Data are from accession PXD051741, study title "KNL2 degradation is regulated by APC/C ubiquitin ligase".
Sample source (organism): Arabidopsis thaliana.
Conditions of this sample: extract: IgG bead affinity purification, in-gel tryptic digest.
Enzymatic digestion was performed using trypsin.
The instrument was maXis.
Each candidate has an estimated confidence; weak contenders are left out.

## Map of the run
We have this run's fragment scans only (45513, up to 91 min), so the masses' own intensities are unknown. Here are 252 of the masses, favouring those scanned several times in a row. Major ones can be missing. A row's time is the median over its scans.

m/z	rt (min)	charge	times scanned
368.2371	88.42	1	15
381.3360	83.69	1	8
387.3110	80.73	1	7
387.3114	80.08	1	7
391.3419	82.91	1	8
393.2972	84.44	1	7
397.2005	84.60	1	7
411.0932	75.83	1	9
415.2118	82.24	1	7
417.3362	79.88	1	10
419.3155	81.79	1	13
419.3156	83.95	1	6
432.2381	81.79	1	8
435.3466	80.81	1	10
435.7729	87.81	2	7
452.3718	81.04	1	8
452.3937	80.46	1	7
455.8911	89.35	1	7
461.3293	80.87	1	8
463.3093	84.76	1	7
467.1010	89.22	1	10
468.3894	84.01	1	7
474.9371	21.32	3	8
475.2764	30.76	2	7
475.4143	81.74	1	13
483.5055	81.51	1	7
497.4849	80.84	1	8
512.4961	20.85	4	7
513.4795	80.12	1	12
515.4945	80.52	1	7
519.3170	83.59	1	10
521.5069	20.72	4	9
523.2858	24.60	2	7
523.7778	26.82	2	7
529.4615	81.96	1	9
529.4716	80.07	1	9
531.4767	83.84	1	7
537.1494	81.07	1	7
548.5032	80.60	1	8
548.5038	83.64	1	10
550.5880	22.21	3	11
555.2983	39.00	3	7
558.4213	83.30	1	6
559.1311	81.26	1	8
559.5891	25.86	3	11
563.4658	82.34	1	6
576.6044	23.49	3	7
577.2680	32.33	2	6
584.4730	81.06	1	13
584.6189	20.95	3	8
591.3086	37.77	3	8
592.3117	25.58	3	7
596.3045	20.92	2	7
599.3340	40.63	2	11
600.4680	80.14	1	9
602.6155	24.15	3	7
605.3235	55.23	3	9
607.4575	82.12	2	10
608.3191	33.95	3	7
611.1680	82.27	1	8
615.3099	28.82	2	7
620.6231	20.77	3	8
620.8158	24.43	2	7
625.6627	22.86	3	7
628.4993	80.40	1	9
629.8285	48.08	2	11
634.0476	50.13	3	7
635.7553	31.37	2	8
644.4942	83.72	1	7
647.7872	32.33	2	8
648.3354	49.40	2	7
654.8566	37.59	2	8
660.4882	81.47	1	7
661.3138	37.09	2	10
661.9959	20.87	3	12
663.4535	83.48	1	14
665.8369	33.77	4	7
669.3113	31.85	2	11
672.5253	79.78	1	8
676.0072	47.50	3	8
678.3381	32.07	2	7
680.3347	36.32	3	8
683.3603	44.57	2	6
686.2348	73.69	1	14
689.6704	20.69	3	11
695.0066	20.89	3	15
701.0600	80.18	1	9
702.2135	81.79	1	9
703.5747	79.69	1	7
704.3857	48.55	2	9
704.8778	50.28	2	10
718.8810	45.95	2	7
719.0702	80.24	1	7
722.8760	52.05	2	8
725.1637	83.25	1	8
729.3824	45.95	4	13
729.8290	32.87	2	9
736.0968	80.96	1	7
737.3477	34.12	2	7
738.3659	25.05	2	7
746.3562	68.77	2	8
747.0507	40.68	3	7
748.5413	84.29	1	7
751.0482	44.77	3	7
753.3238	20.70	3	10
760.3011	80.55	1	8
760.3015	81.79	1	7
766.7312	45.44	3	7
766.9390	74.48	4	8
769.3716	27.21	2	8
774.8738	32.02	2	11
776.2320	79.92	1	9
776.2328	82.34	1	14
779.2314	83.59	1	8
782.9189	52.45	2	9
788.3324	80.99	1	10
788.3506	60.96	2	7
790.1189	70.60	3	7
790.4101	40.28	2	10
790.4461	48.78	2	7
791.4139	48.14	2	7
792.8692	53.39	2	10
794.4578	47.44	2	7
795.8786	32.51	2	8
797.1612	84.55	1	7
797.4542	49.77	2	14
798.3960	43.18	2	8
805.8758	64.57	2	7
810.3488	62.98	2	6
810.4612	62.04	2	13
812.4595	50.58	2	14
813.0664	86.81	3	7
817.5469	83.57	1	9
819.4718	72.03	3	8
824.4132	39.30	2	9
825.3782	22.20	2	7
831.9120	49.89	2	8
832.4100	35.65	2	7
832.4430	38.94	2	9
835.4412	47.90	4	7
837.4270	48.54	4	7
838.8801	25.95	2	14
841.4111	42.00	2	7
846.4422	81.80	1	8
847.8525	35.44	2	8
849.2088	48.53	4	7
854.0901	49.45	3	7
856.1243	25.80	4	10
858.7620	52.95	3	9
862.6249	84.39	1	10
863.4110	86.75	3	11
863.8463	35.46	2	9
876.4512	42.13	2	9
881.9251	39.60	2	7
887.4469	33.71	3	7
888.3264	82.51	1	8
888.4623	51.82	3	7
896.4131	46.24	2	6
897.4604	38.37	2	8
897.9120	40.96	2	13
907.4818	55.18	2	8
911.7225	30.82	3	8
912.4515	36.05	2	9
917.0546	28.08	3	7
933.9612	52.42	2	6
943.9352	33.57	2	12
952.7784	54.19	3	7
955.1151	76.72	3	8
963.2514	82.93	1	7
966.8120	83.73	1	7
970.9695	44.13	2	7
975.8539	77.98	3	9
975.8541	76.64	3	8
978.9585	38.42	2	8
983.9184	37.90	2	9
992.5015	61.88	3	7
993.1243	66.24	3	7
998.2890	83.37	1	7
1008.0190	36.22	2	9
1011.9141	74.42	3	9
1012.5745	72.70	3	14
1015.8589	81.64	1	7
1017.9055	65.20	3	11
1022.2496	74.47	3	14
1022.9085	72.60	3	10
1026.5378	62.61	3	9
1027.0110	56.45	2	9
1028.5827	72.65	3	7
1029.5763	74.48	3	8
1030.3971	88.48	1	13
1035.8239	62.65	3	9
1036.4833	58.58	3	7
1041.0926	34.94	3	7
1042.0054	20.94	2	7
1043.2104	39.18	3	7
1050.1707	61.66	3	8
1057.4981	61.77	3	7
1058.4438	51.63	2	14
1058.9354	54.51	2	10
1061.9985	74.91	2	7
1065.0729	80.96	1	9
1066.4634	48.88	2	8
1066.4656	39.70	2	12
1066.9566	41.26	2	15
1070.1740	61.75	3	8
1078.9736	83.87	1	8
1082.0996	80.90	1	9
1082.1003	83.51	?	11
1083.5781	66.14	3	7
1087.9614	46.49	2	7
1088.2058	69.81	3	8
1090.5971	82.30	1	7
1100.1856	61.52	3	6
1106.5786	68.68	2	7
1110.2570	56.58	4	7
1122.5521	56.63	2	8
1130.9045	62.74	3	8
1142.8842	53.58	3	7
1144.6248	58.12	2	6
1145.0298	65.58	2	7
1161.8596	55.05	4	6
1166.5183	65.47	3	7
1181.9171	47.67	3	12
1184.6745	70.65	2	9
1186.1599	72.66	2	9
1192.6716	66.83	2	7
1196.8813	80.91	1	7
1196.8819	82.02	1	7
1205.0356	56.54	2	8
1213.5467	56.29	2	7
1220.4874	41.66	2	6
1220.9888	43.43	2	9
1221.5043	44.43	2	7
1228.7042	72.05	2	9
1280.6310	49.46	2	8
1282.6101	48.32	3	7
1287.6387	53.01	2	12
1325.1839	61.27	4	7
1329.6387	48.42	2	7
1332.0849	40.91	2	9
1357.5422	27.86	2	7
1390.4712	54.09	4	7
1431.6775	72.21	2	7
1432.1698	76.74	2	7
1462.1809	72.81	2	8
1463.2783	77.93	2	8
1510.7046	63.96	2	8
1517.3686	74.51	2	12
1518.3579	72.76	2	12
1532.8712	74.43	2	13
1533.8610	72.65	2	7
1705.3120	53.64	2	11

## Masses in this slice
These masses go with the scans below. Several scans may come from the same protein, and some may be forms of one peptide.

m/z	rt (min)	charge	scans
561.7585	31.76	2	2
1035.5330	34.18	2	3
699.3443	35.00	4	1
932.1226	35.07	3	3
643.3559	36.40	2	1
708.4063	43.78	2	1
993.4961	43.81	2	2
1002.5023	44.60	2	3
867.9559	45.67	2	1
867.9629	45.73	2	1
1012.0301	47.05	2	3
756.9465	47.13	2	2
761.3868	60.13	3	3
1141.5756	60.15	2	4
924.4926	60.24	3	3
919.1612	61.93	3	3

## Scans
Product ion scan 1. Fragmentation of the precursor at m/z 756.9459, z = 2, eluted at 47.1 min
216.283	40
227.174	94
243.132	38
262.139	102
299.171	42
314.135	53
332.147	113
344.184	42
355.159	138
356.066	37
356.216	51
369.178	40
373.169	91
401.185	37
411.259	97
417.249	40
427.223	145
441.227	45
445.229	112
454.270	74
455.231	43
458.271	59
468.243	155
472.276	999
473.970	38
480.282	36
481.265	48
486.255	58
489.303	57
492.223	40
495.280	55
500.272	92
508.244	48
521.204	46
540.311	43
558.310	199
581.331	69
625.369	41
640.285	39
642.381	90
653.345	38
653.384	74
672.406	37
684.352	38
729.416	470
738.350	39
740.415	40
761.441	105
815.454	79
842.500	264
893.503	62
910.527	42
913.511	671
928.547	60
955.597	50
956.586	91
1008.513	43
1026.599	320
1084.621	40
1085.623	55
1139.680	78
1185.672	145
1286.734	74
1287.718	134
Candidates:
1) ILTTELISGIPIDK: 0.99
Source protein: Protein ABC transporter 1, mitochondrial (ABC1, Q9SBB2)
Annotation: b2 227.174, internal EL 243.132, y2 262.139, internal TTE-H2O 314.135, internal TTE 332.147, internal TEL 344.184, internal ELI 356.216, b4-H2O 411.259, internal LTTE 445.229, y4-H2O 454.270, y4 472.276, b5-H2O 540.311, b5 558.310, y6 642.381, b6-H2O 653.384, y7 729.416, y8 842.500, b9-H2O 910.527, b9 928.547, y9 955.597, y10 1084.621, y11 1185.672, y12 1286.734

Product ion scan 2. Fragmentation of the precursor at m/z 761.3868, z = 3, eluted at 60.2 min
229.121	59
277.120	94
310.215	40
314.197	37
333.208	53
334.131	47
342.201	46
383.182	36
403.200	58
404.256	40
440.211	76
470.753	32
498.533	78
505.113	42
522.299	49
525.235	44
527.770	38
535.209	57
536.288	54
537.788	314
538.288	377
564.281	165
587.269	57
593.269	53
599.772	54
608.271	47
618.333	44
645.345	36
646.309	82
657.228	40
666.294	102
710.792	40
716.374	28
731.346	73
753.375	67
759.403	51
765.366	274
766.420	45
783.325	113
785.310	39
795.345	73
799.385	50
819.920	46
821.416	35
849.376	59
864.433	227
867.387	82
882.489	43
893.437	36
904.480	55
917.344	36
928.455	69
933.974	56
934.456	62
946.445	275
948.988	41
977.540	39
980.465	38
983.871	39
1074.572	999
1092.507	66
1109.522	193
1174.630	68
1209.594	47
Candidates:
1) DLLSDTPGFYVPLVVDETSSK: 0.90
Source protein: Protein ABC transporter 1, mitochondrial (ABC1, Q9SBB2)
Annotation: b2 229.121, internal VPL 310.215, b3 342.201, y7++ 383.182, internal TPGF 403.200, y10++ 537.788, y10++ M+1 538.288, internal PGFYV 564.281, y6 666.294, y7 765.366, b8 799.385, y8 864.433, b9-H2O 928.455, b9 946.445, y10 1074.572, b10 1109.522

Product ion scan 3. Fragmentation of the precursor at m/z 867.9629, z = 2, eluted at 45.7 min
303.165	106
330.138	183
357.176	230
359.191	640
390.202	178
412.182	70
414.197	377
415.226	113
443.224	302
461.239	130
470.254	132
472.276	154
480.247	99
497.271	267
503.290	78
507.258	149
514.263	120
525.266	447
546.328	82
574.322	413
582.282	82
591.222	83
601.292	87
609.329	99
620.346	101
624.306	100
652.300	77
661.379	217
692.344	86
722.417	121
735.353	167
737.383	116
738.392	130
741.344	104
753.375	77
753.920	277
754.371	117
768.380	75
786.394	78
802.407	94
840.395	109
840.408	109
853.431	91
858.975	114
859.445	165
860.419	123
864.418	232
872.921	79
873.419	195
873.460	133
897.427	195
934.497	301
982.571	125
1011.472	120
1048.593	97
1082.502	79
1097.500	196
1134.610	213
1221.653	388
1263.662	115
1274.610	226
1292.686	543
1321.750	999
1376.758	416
Candidates:
1) TNNIASSISNLGATMLK: 0.65
Source protein: Protein ABC transporter 1, mitochondrial (ABC1, Q9SBB2), if the peptide is right
Annotation: b3 330.138, internal IASS 359.191, y8-H2O++ 415.226, b4 443.224, b5 514.263, b6 601.292, y6 620.346, precursor-NH3++ 859.445, y9 934.497, y11 1134.610, y12 1221.653, y13 1292.686

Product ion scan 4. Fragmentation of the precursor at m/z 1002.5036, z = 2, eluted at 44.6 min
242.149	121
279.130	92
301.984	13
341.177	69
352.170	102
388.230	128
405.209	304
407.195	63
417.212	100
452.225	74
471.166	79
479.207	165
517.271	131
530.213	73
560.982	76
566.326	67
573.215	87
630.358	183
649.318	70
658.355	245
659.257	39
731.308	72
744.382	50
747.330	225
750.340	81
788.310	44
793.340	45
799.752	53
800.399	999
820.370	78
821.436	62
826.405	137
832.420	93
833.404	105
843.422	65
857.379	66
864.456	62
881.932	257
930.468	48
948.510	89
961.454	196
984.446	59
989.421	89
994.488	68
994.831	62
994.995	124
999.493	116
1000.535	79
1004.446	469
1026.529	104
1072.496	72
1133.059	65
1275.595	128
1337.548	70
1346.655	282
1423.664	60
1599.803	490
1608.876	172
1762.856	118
Candidates:
1) IQYPGVANSIESDIENVR: 0.99
Source protein: Protein ABC transporter 1, mitochondrial (ABC1, Q9SBB2)
Annotation: b2 242.149, y3 388.230, b3 405.209, internal YPGV 417.212, y4 517.271, y5 630.358, b6 658.355, y15++ 800.399, b8-NH3 826.405, y7 832.420, b8 843.422, y16++ 881.932, b9 930.468, y8 961.454, b10-NH3 1026.529, y12 1346.655, y15 1599.803, y16 1762.856

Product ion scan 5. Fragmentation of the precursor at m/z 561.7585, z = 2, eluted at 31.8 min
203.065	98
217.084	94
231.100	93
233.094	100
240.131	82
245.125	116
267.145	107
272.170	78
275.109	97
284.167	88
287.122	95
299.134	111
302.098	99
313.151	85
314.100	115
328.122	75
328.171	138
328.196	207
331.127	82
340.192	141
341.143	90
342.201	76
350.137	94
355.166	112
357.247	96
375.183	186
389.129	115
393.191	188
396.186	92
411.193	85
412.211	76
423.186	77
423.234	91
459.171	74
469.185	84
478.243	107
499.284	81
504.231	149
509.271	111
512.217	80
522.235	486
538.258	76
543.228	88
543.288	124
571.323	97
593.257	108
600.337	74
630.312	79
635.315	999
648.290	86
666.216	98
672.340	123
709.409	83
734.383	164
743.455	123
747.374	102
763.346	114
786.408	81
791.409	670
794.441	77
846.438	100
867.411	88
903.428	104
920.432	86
Candidates:
1) DSEGVIEMSR: 0.99
Source protein: Protein ABC transporter 1, mitochondrial (ABC1, Q9SBB2)
Annotation: b2 203.065, y2-NH3 245.125, b3-H2O 314.100, internal VIE 342.201, y3-H2O 375.183, b4 389.129, y3 393.191, y4-H2O 504.231, y4 522.235, y5 635.315, y6 734.383, y7 791.409, y8-NH3 903.428, y8 920.432

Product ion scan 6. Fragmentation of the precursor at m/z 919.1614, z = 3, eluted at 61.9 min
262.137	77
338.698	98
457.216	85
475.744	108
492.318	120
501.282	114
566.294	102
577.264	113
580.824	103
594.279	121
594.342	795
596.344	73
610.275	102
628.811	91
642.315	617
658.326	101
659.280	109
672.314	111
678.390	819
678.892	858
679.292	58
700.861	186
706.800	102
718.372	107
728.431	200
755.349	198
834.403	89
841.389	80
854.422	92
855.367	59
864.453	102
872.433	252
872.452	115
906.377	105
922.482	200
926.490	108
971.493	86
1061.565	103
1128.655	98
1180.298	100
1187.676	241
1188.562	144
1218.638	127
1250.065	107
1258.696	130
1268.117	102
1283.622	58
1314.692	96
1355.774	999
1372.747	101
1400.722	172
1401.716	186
Candidates:
1) VGQMLSIQDESLVPAPILNALEYVR: 0.90
Source protein: Protein ABC transporter 1, mitochondrial (ABC1, Q9SBB2)
Annotation: internal PAPIL 492.318, y4 566.294, y10++ 594.342, y12++ 678.390, y12++ M+1 678.892, y7 864.453, y19-H2O++ 1061.565, y10 1187.676, b11 1188.562, y11 1258.696, b12-H2O 1283.622, y12 1355.774, b13 1400.722, b13 M+1 1401.716

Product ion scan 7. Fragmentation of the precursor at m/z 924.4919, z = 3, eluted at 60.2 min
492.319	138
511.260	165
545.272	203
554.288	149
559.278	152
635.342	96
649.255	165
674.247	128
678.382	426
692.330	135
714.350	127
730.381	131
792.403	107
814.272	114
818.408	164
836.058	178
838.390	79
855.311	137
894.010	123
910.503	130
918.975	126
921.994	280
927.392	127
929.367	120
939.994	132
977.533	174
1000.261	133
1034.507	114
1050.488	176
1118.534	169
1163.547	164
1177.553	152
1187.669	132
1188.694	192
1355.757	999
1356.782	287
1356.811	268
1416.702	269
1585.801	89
Compared with scan 6, the neutral mass is about 15.99 Da heavier. Recurring here: scan 6's y10, y12 and y12++. Shifted by that mass: scan 6's b13 to 1416.702.
Candidates:
1) VGQM(+15.99)LSIQDESLVPAPILNALEYVR: 0.60
Source protein: Protein ABC transporter 1, mitochondrial (ABC1, Q9SBB2), if the peptide is right
Annotation: b5 545.272, y12++ 678.382, y8 977.533, y10 1187.669, y12 1355.757, b13 1416.702

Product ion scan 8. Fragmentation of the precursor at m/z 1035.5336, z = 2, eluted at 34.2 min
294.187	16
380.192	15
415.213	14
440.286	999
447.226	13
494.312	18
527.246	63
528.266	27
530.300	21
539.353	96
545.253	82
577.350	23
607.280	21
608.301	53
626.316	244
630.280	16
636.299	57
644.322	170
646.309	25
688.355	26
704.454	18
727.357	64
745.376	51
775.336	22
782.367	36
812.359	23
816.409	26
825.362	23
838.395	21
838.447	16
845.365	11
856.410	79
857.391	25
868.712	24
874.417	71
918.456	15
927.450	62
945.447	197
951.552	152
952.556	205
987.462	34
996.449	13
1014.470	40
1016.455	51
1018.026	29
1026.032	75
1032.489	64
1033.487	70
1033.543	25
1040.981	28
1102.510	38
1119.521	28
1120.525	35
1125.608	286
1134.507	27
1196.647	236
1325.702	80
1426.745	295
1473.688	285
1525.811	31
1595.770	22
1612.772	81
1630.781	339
Candidates:
1) AVESGTVTEASSPSEVVPPVK: 0.90
Source protein: Protein ABC transporter 1, mitochondrial (ABC1, Q9SBB2)
Annotation: y4 440.286, b6-H2O 527.246, y5 539.353, b6 545.253, b7-H2O 626.316, b7 644.322, b8-H2O 727.357, b8 745.376, b9-H2O 856.410, b9 874.417, b10-H2O 927.450, b10 945.447, y9 951.552, b11-H2O 1014.470, b11 1032.489, b11 M+1 1033.487, b12 1119.521, b12 M+1 1120.525, y11 1125.608, y12 1196.647, y13 1325.702, y14 1426.745, y15 1525.811, b17-H2O 1612.772, b17 1630.781

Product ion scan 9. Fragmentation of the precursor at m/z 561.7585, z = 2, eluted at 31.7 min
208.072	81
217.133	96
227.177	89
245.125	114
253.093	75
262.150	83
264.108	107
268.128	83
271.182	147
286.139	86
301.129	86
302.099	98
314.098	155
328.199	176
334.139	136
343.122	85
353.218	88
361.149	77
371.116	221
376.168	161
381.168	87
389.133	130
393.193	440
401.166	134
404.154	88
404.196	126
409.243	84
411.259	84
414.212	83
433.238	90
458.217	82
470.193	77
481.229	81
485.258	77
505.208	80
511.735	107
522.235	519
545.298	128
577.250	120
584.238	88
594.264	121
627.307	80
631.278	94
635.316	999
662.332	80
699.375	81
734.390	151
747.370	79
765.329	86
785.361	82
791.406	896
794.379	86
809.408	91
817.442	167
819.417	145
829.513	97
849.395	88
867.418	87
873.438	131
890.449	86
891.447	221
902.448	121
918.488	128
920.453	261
Same precursor as scan 5 and at about the same time. The peaks in common include that scan's b4, y3, y4, y5, y6, y7 and y8.
Candidates:
1) DSEGVIEMSR: 0.99
Source protein: Protein ABC transporter 1, mitochondrial (ABC1, Q9SBB2)
Annotation: y2-NH3 245.125, y2 262.150, internal EGV-H2O 268.128, internal EGV 286.139, b3-H2O 314.098, b4-H2O 371.116, y3-NH3 376.168, b4 389.133, y3 393.193, b5-H2O 470.193, y4-NH3 505.208, y4 522.235, y5 635.316, y6 734.390, y7 791.406, y8-H2O 902.448, y8 920.453

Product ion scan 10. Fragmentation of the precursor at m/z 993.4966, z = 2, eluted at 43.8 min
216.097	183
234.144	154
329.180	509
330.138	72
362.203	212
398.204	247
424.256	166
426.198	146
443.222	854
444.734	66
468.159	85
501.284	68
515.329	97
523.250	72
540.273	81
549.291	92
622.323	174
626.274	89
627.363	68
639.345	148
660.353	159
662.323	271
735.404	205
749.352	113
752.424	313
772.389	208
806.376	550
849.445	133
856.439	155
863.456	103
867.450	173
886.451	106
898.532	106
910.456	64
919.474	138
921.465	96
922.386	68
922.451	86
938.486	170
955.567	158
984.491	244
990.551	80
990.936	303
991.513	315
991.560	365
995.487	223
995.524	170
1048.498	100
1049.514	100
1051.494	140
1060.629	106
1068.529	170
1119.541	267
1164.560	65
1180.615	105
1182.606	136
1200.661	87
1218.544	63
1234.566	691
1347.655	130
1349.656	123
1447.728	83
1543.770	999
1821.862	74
Candidates:
1) SQLNPVLDAELGSNWQSK: 0.99
Source protein: Protein ABC transporter 1, mitochondrial (ABC1, Q9SBB2)
Annotation: b2 216.097, y2 234.144, b3 329.180, y3 362.203, internal LNPV 424.256, b4-NH3 426.198, b4 443.222, b5-NH3 523.250, b5 540.273, b6-NH3 622.323, b6 639.345, y5 662.323, b7-NH3 735.404, y6 749.352, b7 752.424, y14++ 772.389, y7 806.376, b8-H2O 849.445, b8 867.450, y8 919.474, b9-NH3 921.465, b9 938.486, precursor-H2O++ 984.491, y9 1048.498, b10-H2O 1049.514, y10 1119.541, b11 1180.615, y11 1234.566, y12 1347.655, y14 1543.770, b17-H2O 1821.862

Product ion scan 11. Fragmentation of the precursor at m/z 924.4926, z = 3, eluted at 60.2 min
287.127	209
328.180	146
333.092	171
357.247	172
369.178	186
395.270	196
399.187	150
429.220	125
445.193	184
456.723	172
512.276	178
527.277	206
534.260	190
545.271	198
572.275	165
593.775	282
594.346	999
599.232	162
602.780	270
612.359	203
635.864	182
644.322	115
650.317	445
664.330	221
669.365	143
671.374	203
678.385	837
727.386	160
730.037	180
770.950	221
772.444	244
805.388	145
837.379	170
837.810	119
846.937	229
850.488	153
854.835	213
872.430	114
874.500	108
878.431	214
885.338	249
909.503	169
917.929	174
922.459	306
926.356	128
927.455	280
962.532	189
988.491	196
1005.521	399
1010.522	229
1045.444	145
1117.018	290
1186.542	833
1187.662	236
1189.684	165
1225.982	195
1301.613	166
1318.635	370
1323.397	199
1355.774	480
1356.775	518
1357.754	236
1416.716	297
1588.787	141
Relative to scan 6, the neutral mass is about 15.99 Da heavier. Shared peaks include that scan's y10, y10++, y12 and y12++. Shifted by that mass: scan 6's b13 to 1416.716.
Candidates:
1) VGQM(+15.99)LSIQDESLVPAPILNALEYVR: 0.60
Source protein: Protein ABC transporter 1, mitochondrial (ABC1, Q9SBB2), if the peptide is right
Annotation: internal DESL 445.193, b5 545.271, y10++ 594.346, y12++ 678.385, b7-H2O 727.386, b9 988.491, y18-NH3++ 1005.521, b11-H2O 1186.542, y10 1187.662, y12 1355.774, y12 M+1 1356.775, b13 1416.716

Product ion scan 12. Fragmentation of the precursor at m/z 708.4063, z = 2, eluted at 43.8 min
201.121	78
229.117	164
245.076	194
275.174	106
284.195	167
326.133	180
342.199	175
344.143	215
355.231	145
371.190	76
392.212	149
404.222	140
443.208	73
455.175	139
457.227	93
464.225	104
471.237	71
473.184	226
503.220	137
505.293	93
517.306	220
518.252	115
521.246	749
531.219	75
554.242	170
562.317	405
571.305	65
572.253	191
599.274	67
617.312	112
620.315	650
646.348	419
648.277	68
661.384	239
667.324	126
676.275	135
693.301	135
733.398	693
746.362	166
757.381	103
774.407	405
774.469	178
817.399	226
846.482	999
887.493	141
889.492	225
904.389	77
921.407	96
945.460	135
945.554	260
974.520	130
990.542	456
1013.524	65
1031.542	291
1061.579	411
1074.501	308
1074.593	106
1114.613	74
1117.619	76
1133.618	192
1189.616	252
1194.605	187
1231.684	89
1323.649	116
Candidates:
1) ALVAATDLVGLTSGK: 0.99
Source protein: Protein ABC transporter 1, mitochondrial (ABC1, Q9SBB2)
Annotation: b3 284.195, b4 355.231, y4 392.212, y5 505.293, y6 562.317, y7 661.384, y8 774.469, y9 889.492, y10 990.542, y11 1061.579, y12-H2O 1114.613, y13 1231.684
Likely also present: EVDEVLLVGGMTR (2+), giving b2 229.117, b3 344.143, y4 464.225, b4 473.184, y5 521.246, b5 572.253, y6 620.315, y7 733.398, y8 846.482, y9 945.554, y10 1074.593, y11 1189.616

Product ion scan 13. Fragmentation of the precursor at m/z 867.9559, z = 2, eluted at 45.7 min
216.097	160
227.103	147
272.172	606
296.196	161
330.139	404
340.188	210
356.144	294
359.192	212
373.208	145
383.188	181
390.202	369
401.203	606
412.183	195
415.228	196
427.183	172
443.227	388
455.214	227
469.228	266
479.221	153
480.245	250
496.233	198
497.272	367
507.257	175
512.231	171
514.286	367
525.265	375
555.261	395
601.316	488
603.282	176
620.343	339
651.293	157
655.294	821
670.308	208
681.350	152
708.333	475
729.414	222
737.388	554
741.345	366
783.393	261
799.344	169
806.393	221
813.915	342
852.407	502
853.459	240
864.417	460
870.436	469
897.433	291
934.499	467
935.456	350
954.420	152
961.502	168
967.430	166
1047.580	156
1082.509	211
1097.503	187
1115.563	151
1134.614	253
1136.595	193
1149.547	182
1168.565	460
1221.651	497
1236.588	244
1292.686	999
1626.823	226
Candidates:
1) TNNIASSISNLGATMLK: 0.99
Source protein: Protein ABC transporter 1, mitochondrial (ABC1, Q9SBB2)
Annotation: b2 216.097, b3 330.139, internal IASS 359.192, y8-H2O++ 415.228, b4 443.227, y6 620.343, b7-H2O 670.308, b8-H2O 783.393, b9-H2O 870.436, y9 934.499, y10 1047.580, b11 1115.563, y11 1134.614, y12 1221.651, y13 1292.686

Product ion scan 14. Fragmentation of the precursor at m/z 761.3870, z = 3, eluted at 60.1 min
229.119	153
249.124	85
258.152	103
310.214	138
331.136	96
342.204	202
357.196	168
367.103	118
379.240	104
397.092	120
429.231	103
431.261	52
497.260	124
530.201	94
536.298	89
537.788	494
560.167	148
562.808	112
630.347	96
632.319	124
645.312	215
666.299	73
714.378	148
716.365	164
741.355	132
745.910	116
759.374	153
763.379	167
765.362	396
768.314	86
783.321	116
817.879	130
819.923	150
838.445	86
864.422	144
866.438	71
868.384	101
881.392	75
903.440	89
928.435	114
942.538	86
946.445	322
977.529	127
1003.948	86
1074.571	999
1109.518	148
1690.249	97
Same precursor as scan 2 and at about the same time. The peaks in common include that scan's b3, b9, b10, y6, y7, y8, y10 and y10++.
Candidates:
1) DLLSDTPGFYVPLVVDETSSK: 0.99
Source protein: Protein ABC transporter 1, mitochondrial (ABC1, Q9SBB2)
Annotation: b2 229.119, internal VPL 310.214, b3 342.204, b4 429.231, y10++ 537.788, b6 645.312, y6 666.299, y7 765.362, y8 864.422, b9-H2O 928.435, b9 946.445, y9 977.529, y10 1074.571, b10 1109.518

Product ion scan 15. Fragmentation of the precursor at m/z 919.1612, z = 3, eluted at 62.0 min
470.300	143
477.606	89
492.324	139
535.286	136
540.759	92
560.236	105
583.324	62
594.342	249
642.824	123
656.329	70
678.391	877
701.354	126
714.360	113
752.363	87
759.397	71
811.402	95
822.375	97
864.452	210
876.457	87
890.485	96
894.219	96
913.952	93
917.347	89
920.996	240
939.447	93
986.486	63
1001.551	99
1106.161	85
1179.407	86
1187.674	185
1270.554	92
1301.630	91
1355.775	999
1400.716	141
The same precursor as scan 6 and at about the same time. The peaks in common include scan 6's b13, y7, y10, y10++, y12 and y12++.
Candidates:
1) VGQMLSIQDESLVPAPILNALEYVR: 0.60
Source protein: Protein ABC transporter 1, mitochondrial (ABC1, Q9SBB2), if the peptide is right
Annotation: y10++ 594.342, y12++ 678.391, y7 864.452, y10 1187.674, b12 1301.630, y12 1355.775, b13 1400.716

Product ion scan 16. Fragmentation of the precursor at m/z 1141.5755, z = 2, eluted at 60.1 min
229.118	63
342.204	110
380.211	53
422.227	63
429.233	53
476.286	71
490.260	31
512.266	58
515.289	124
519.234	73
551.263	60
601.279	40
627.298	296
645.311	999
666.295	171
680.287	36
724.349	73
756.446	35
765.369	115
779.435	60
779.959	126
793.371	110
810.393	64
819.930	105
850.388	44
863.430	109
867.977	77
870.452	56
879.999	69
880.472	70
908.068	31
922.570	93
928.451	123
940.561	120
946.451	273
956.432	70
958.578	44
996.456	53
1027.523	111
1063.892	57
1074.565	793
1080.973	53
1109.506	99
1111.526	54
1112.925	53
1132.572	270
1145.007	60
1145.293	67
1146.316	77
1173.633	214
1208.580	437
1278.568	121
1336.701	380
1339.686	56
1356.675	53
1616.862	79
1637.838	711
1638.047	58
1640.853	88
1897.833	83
The same neutral mass as scan 2, in a different charge state and at about the same time. Recurring here: that scan's b2, b3, b9, b10, y6, y7 and y10.
Candidates:
1) DLLSDTPGFYVPLVVDETSSK: 0.99
Source protein: Protein ABC transporter 1, mitochondrial (ABC1, Q9SBB2)
Annotation: b2 229.118, b3 342.204, y4 422.227, b4 429.233, y5 551.263, b6-H2O 627.298, b6 645.311, y6 666.295, b7-H2O 724.349, y7 765.369, b9-H2O 928.451, b9 946.451, y19++ 1027.523, y10 1074.565, b10 1109.506, precursor-H2O++ 1132.572, y11 1173.633, b11 1208.580, y12 1336.701, b15 1616.862, y15 1637.838

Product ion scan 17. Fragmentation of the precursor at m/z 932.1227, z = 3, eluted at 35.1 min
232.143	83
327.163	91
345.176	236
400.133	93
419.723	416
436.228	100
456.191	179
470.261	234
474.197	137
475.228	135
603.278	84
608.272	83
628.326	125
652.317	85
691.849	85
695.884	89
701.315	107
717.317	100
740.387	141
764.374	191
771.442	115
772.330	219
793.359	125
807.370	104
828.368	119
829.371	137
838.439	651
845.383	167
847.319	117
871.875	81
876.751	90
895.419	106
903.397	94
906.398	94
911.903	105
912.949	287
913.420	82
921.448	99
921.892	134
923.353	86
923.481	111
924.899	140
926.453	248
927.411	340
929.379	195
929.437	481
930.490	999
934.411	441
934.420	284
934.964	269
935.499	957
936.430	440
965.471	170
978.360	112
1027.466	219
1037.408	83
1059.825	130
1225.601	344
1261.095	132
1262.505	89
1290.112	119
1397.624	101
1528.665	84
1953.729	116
Candidates:
1) SKEPSVVYFDEGDNKDNVVATPEVR: 0.60
Source protein: Protein ABC transporter 1, mitochondrial (ABC1, Q9SBB2), if the peptide is right
Annotation: b3-H2O 327.163, b3 345.176, b6 628.326, y7 771.442, precursor-NH3+++ 926.453, y22++ 1225.601, b23++ 1261.095, y23++ 1290.112

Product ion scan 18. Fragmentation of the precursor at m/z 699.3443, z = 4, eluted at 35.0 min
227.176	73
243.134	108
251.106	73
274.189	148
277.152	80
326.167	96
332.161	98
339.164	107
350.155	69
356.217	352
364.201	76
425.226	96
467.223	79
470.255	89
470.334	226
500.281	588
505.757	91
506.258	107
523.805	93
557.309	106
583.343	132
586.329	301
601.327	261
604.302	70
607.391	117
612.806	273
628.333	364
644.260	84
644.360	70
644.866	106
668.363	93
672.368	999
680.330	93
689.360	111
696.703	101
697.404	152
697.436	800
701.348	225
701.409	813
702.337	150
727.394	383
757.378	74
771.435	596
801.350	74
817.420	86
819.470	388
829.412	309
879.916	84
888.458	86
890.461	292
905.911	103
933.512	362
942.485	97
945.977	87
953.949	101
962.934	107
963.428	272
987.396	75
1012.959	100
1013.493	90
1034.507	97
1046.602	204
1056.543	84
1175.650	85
Candidates:
1) SKEPSVVYFDEGDNKDNVVATPEVR: 0.90
Source protein: Protein ABC transporter 1, mitochondrial (ABC1, Q9SBB2)
Annotation: y2 274.189, b7++ 364.201, y4 500.281, y5 601.327, b6 628.333, y6 672.368, b7 727.394, y14++ 757.378, y7 771.435, b8 890.461, b16++ 905.911, b17++ 962.934

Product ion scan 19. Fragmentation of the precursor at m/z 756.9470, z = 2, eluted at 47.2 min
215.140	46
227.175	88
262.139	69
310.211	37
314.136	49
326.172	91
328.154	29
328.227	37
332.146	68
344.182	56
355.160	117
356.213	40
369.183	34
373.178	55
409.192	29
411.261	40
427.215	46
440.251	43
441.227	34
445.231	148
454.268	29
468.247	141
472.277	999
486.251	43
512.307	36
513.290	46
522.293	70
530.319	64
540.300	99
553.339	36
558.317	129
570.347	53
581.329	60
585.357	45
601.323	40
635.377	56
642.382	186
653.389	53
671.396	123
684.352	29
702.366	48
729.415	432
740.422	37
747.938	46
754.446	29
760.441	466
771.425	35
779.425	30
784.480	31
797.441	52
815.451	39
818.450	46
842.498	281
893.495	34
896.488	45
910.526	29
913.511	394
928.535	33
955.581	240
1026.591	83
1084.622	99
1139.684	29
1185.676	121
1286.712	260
The same precursor as scan 1 and at about the same time. Recurring here: scan 1's y4, y6, y7, y8, y9, y10, y11 and y12.
Candidates:
1) ILTTELISGIPIDK: 0.99
Source protein: Protein ABC transporter 1, mitochondrial (ABC1, Q9SBB2)
Annotation: internal LT 215.140, b2 227.175, y2 262.139, b3-H2O 310.211, internal TTE-H2O 314.136, internal PID 326.172, b3 328.227, internal TTE 332.146, internal TEL 344.182, b4-H2O 411.261, internal LTTE 445.231, y4-H2O 454.268, y4 472.277, a5 530.319, b5-H2O 540.300, b5 558.317, y5 585.357, y6 642.382, b6-H2O 653.389, b6 671.396, y7 729.415, precursor-H2O++ 747.938, b7 784.480, y8 842.498, b9-H2O 910.526, b9 928.535, y9 955.581, y10 1084.622, y11 1185.676, y12 1286.712

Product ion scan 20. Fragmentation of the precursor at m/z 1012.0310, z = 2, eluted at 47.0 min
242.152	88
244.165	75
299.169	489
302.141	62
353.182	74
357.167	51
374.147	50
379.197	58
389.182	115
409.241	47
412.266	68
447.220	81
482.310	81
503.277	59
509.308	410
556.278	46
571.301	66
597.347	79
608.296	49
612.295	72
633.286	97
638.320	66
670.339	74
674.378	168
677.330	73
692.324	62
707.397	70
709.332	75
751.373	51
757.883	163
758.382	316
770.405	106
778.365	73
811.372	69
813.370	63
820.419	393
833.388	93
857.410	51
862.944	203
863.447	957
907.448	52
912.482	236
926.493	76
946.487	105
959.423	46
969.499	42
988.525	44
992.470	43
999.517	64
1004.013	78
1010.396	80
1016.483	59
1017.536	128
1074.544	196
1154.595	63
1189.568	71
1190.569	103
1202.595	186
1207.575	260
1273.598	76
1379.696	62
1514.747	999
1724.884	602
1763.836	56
Candidates:
1) AQVPIPTYFTGDYGVVAPK: 0.90
Source protein: Zinc finger CCCH domain-containing protein 64 (At5g56900, Q84WU9)
Annotation: y2 244.165, b3 299.169, b4-NH3 379.197, internal PIPT 409.241, b5 509.308, b7 707.397, y14++ 757.883, y16++ 862.944, y17++ 912.482, b9-H2O 999.517, b9 1017.536, b12-NH3 1273.598, y14 1514.747, y16 1724.884

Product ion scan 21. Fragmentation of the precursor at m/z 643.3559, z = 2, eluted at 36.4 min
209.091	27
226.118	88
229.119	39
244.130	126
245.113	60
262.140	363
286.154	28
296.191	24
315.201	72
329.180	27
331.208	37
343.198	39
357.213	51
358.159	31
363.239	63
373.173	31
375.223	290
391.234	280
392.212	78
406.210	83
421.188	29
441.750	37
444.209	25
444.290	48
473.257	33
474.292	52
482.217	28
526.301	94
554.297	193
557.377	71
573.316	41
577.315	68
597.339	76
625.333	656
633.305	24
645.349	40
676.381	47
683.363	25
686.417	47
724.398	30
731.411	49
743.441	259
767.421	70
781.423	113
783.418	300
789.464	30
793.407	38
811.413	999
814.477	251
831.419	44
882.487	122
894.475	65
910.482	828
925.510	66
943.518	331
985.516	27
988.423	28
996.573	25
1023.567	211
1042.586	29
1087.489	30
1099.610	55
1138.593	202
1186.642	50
Candidates:
1) VSGVEAGEIIGVR: 0.90
Source protein: Protein ABC transporter 1, mitochondrial (ABC1, Q9SBB2)
Annotation: b3-H2O 226.118, b3 244.130, a4 315.201, y3 331.208, b4 343.198, y4 444.290, y5 557.377, y6 686.417, y7 743.441, y8 814.477, y9-H2O 925.510, y9 943.518, y10 1042.586, y11 1099.610, y12 1186.642

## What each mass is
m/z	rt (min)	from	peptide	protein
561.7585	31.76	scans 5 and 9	DSEGVIEMSR	ABC1
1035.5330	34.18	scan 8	AVESGTVTEASSPSEVVPPVK	ABC1
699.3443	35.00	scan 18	SKEPSVVYFDEGDNKDNVVATPEVR	ABC1
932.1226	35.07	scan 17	SKEPSVVYFDEGDNKDNVVATPEVR (uncertain)	ABC1, if the peptide is right
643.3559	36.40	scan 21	VSGVEAGEIIGVR	ABC1
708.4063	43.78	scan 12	ALVAATDLVGLTSGK	ABC1
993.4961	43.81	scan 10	SQLNPVLDAELGSNWQSK	ABC1
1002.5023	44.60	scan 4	IQYPGVANSIESDIENVR	ABC1
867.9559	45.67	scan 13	TNNIASSISNLGATMLK	ABC1
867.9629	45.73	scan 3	TNNIASSISNLGATMLK (uncertain)	ABC1, if the peptide is right
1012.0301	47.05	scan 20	AQVPIPTYFTGDYGVVAPK	At5g56900
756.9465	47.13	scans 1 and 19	ILTTELISGIPIDK	ABC1
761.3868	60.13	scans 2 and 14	DLLSDTPGFYVPLVVDETSSK	ABC1
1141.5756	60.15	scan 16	DLLSDTPGFYVPLVVDETSSK	ABC1
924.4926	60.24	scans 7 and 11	VGQM(+15.99)LSIQDESLVPAPILNALEYVR (uncertain)	ABC1, if the peptide is right
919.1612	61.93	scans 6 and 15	VGQMLSIQDESLVPAPILNALEYVR	ABC1

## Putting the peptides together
- Scans 1, 2, 4, 5, 6, 8, 9, 10, 12, 13, 14, 16, 18, 19 and 21: 11 peptides of Protein ABC transporter 1, mitochondrial (ABC1, Q9SBB2). These scans cover residues 48-62, 71-95, 130-163, 242-266, 275-292, 324-341, 385-405, 407-420, 498-507 and 545-561 of its 623 residues. Scans 3, 7, 11, 15 and 17 may belong here too.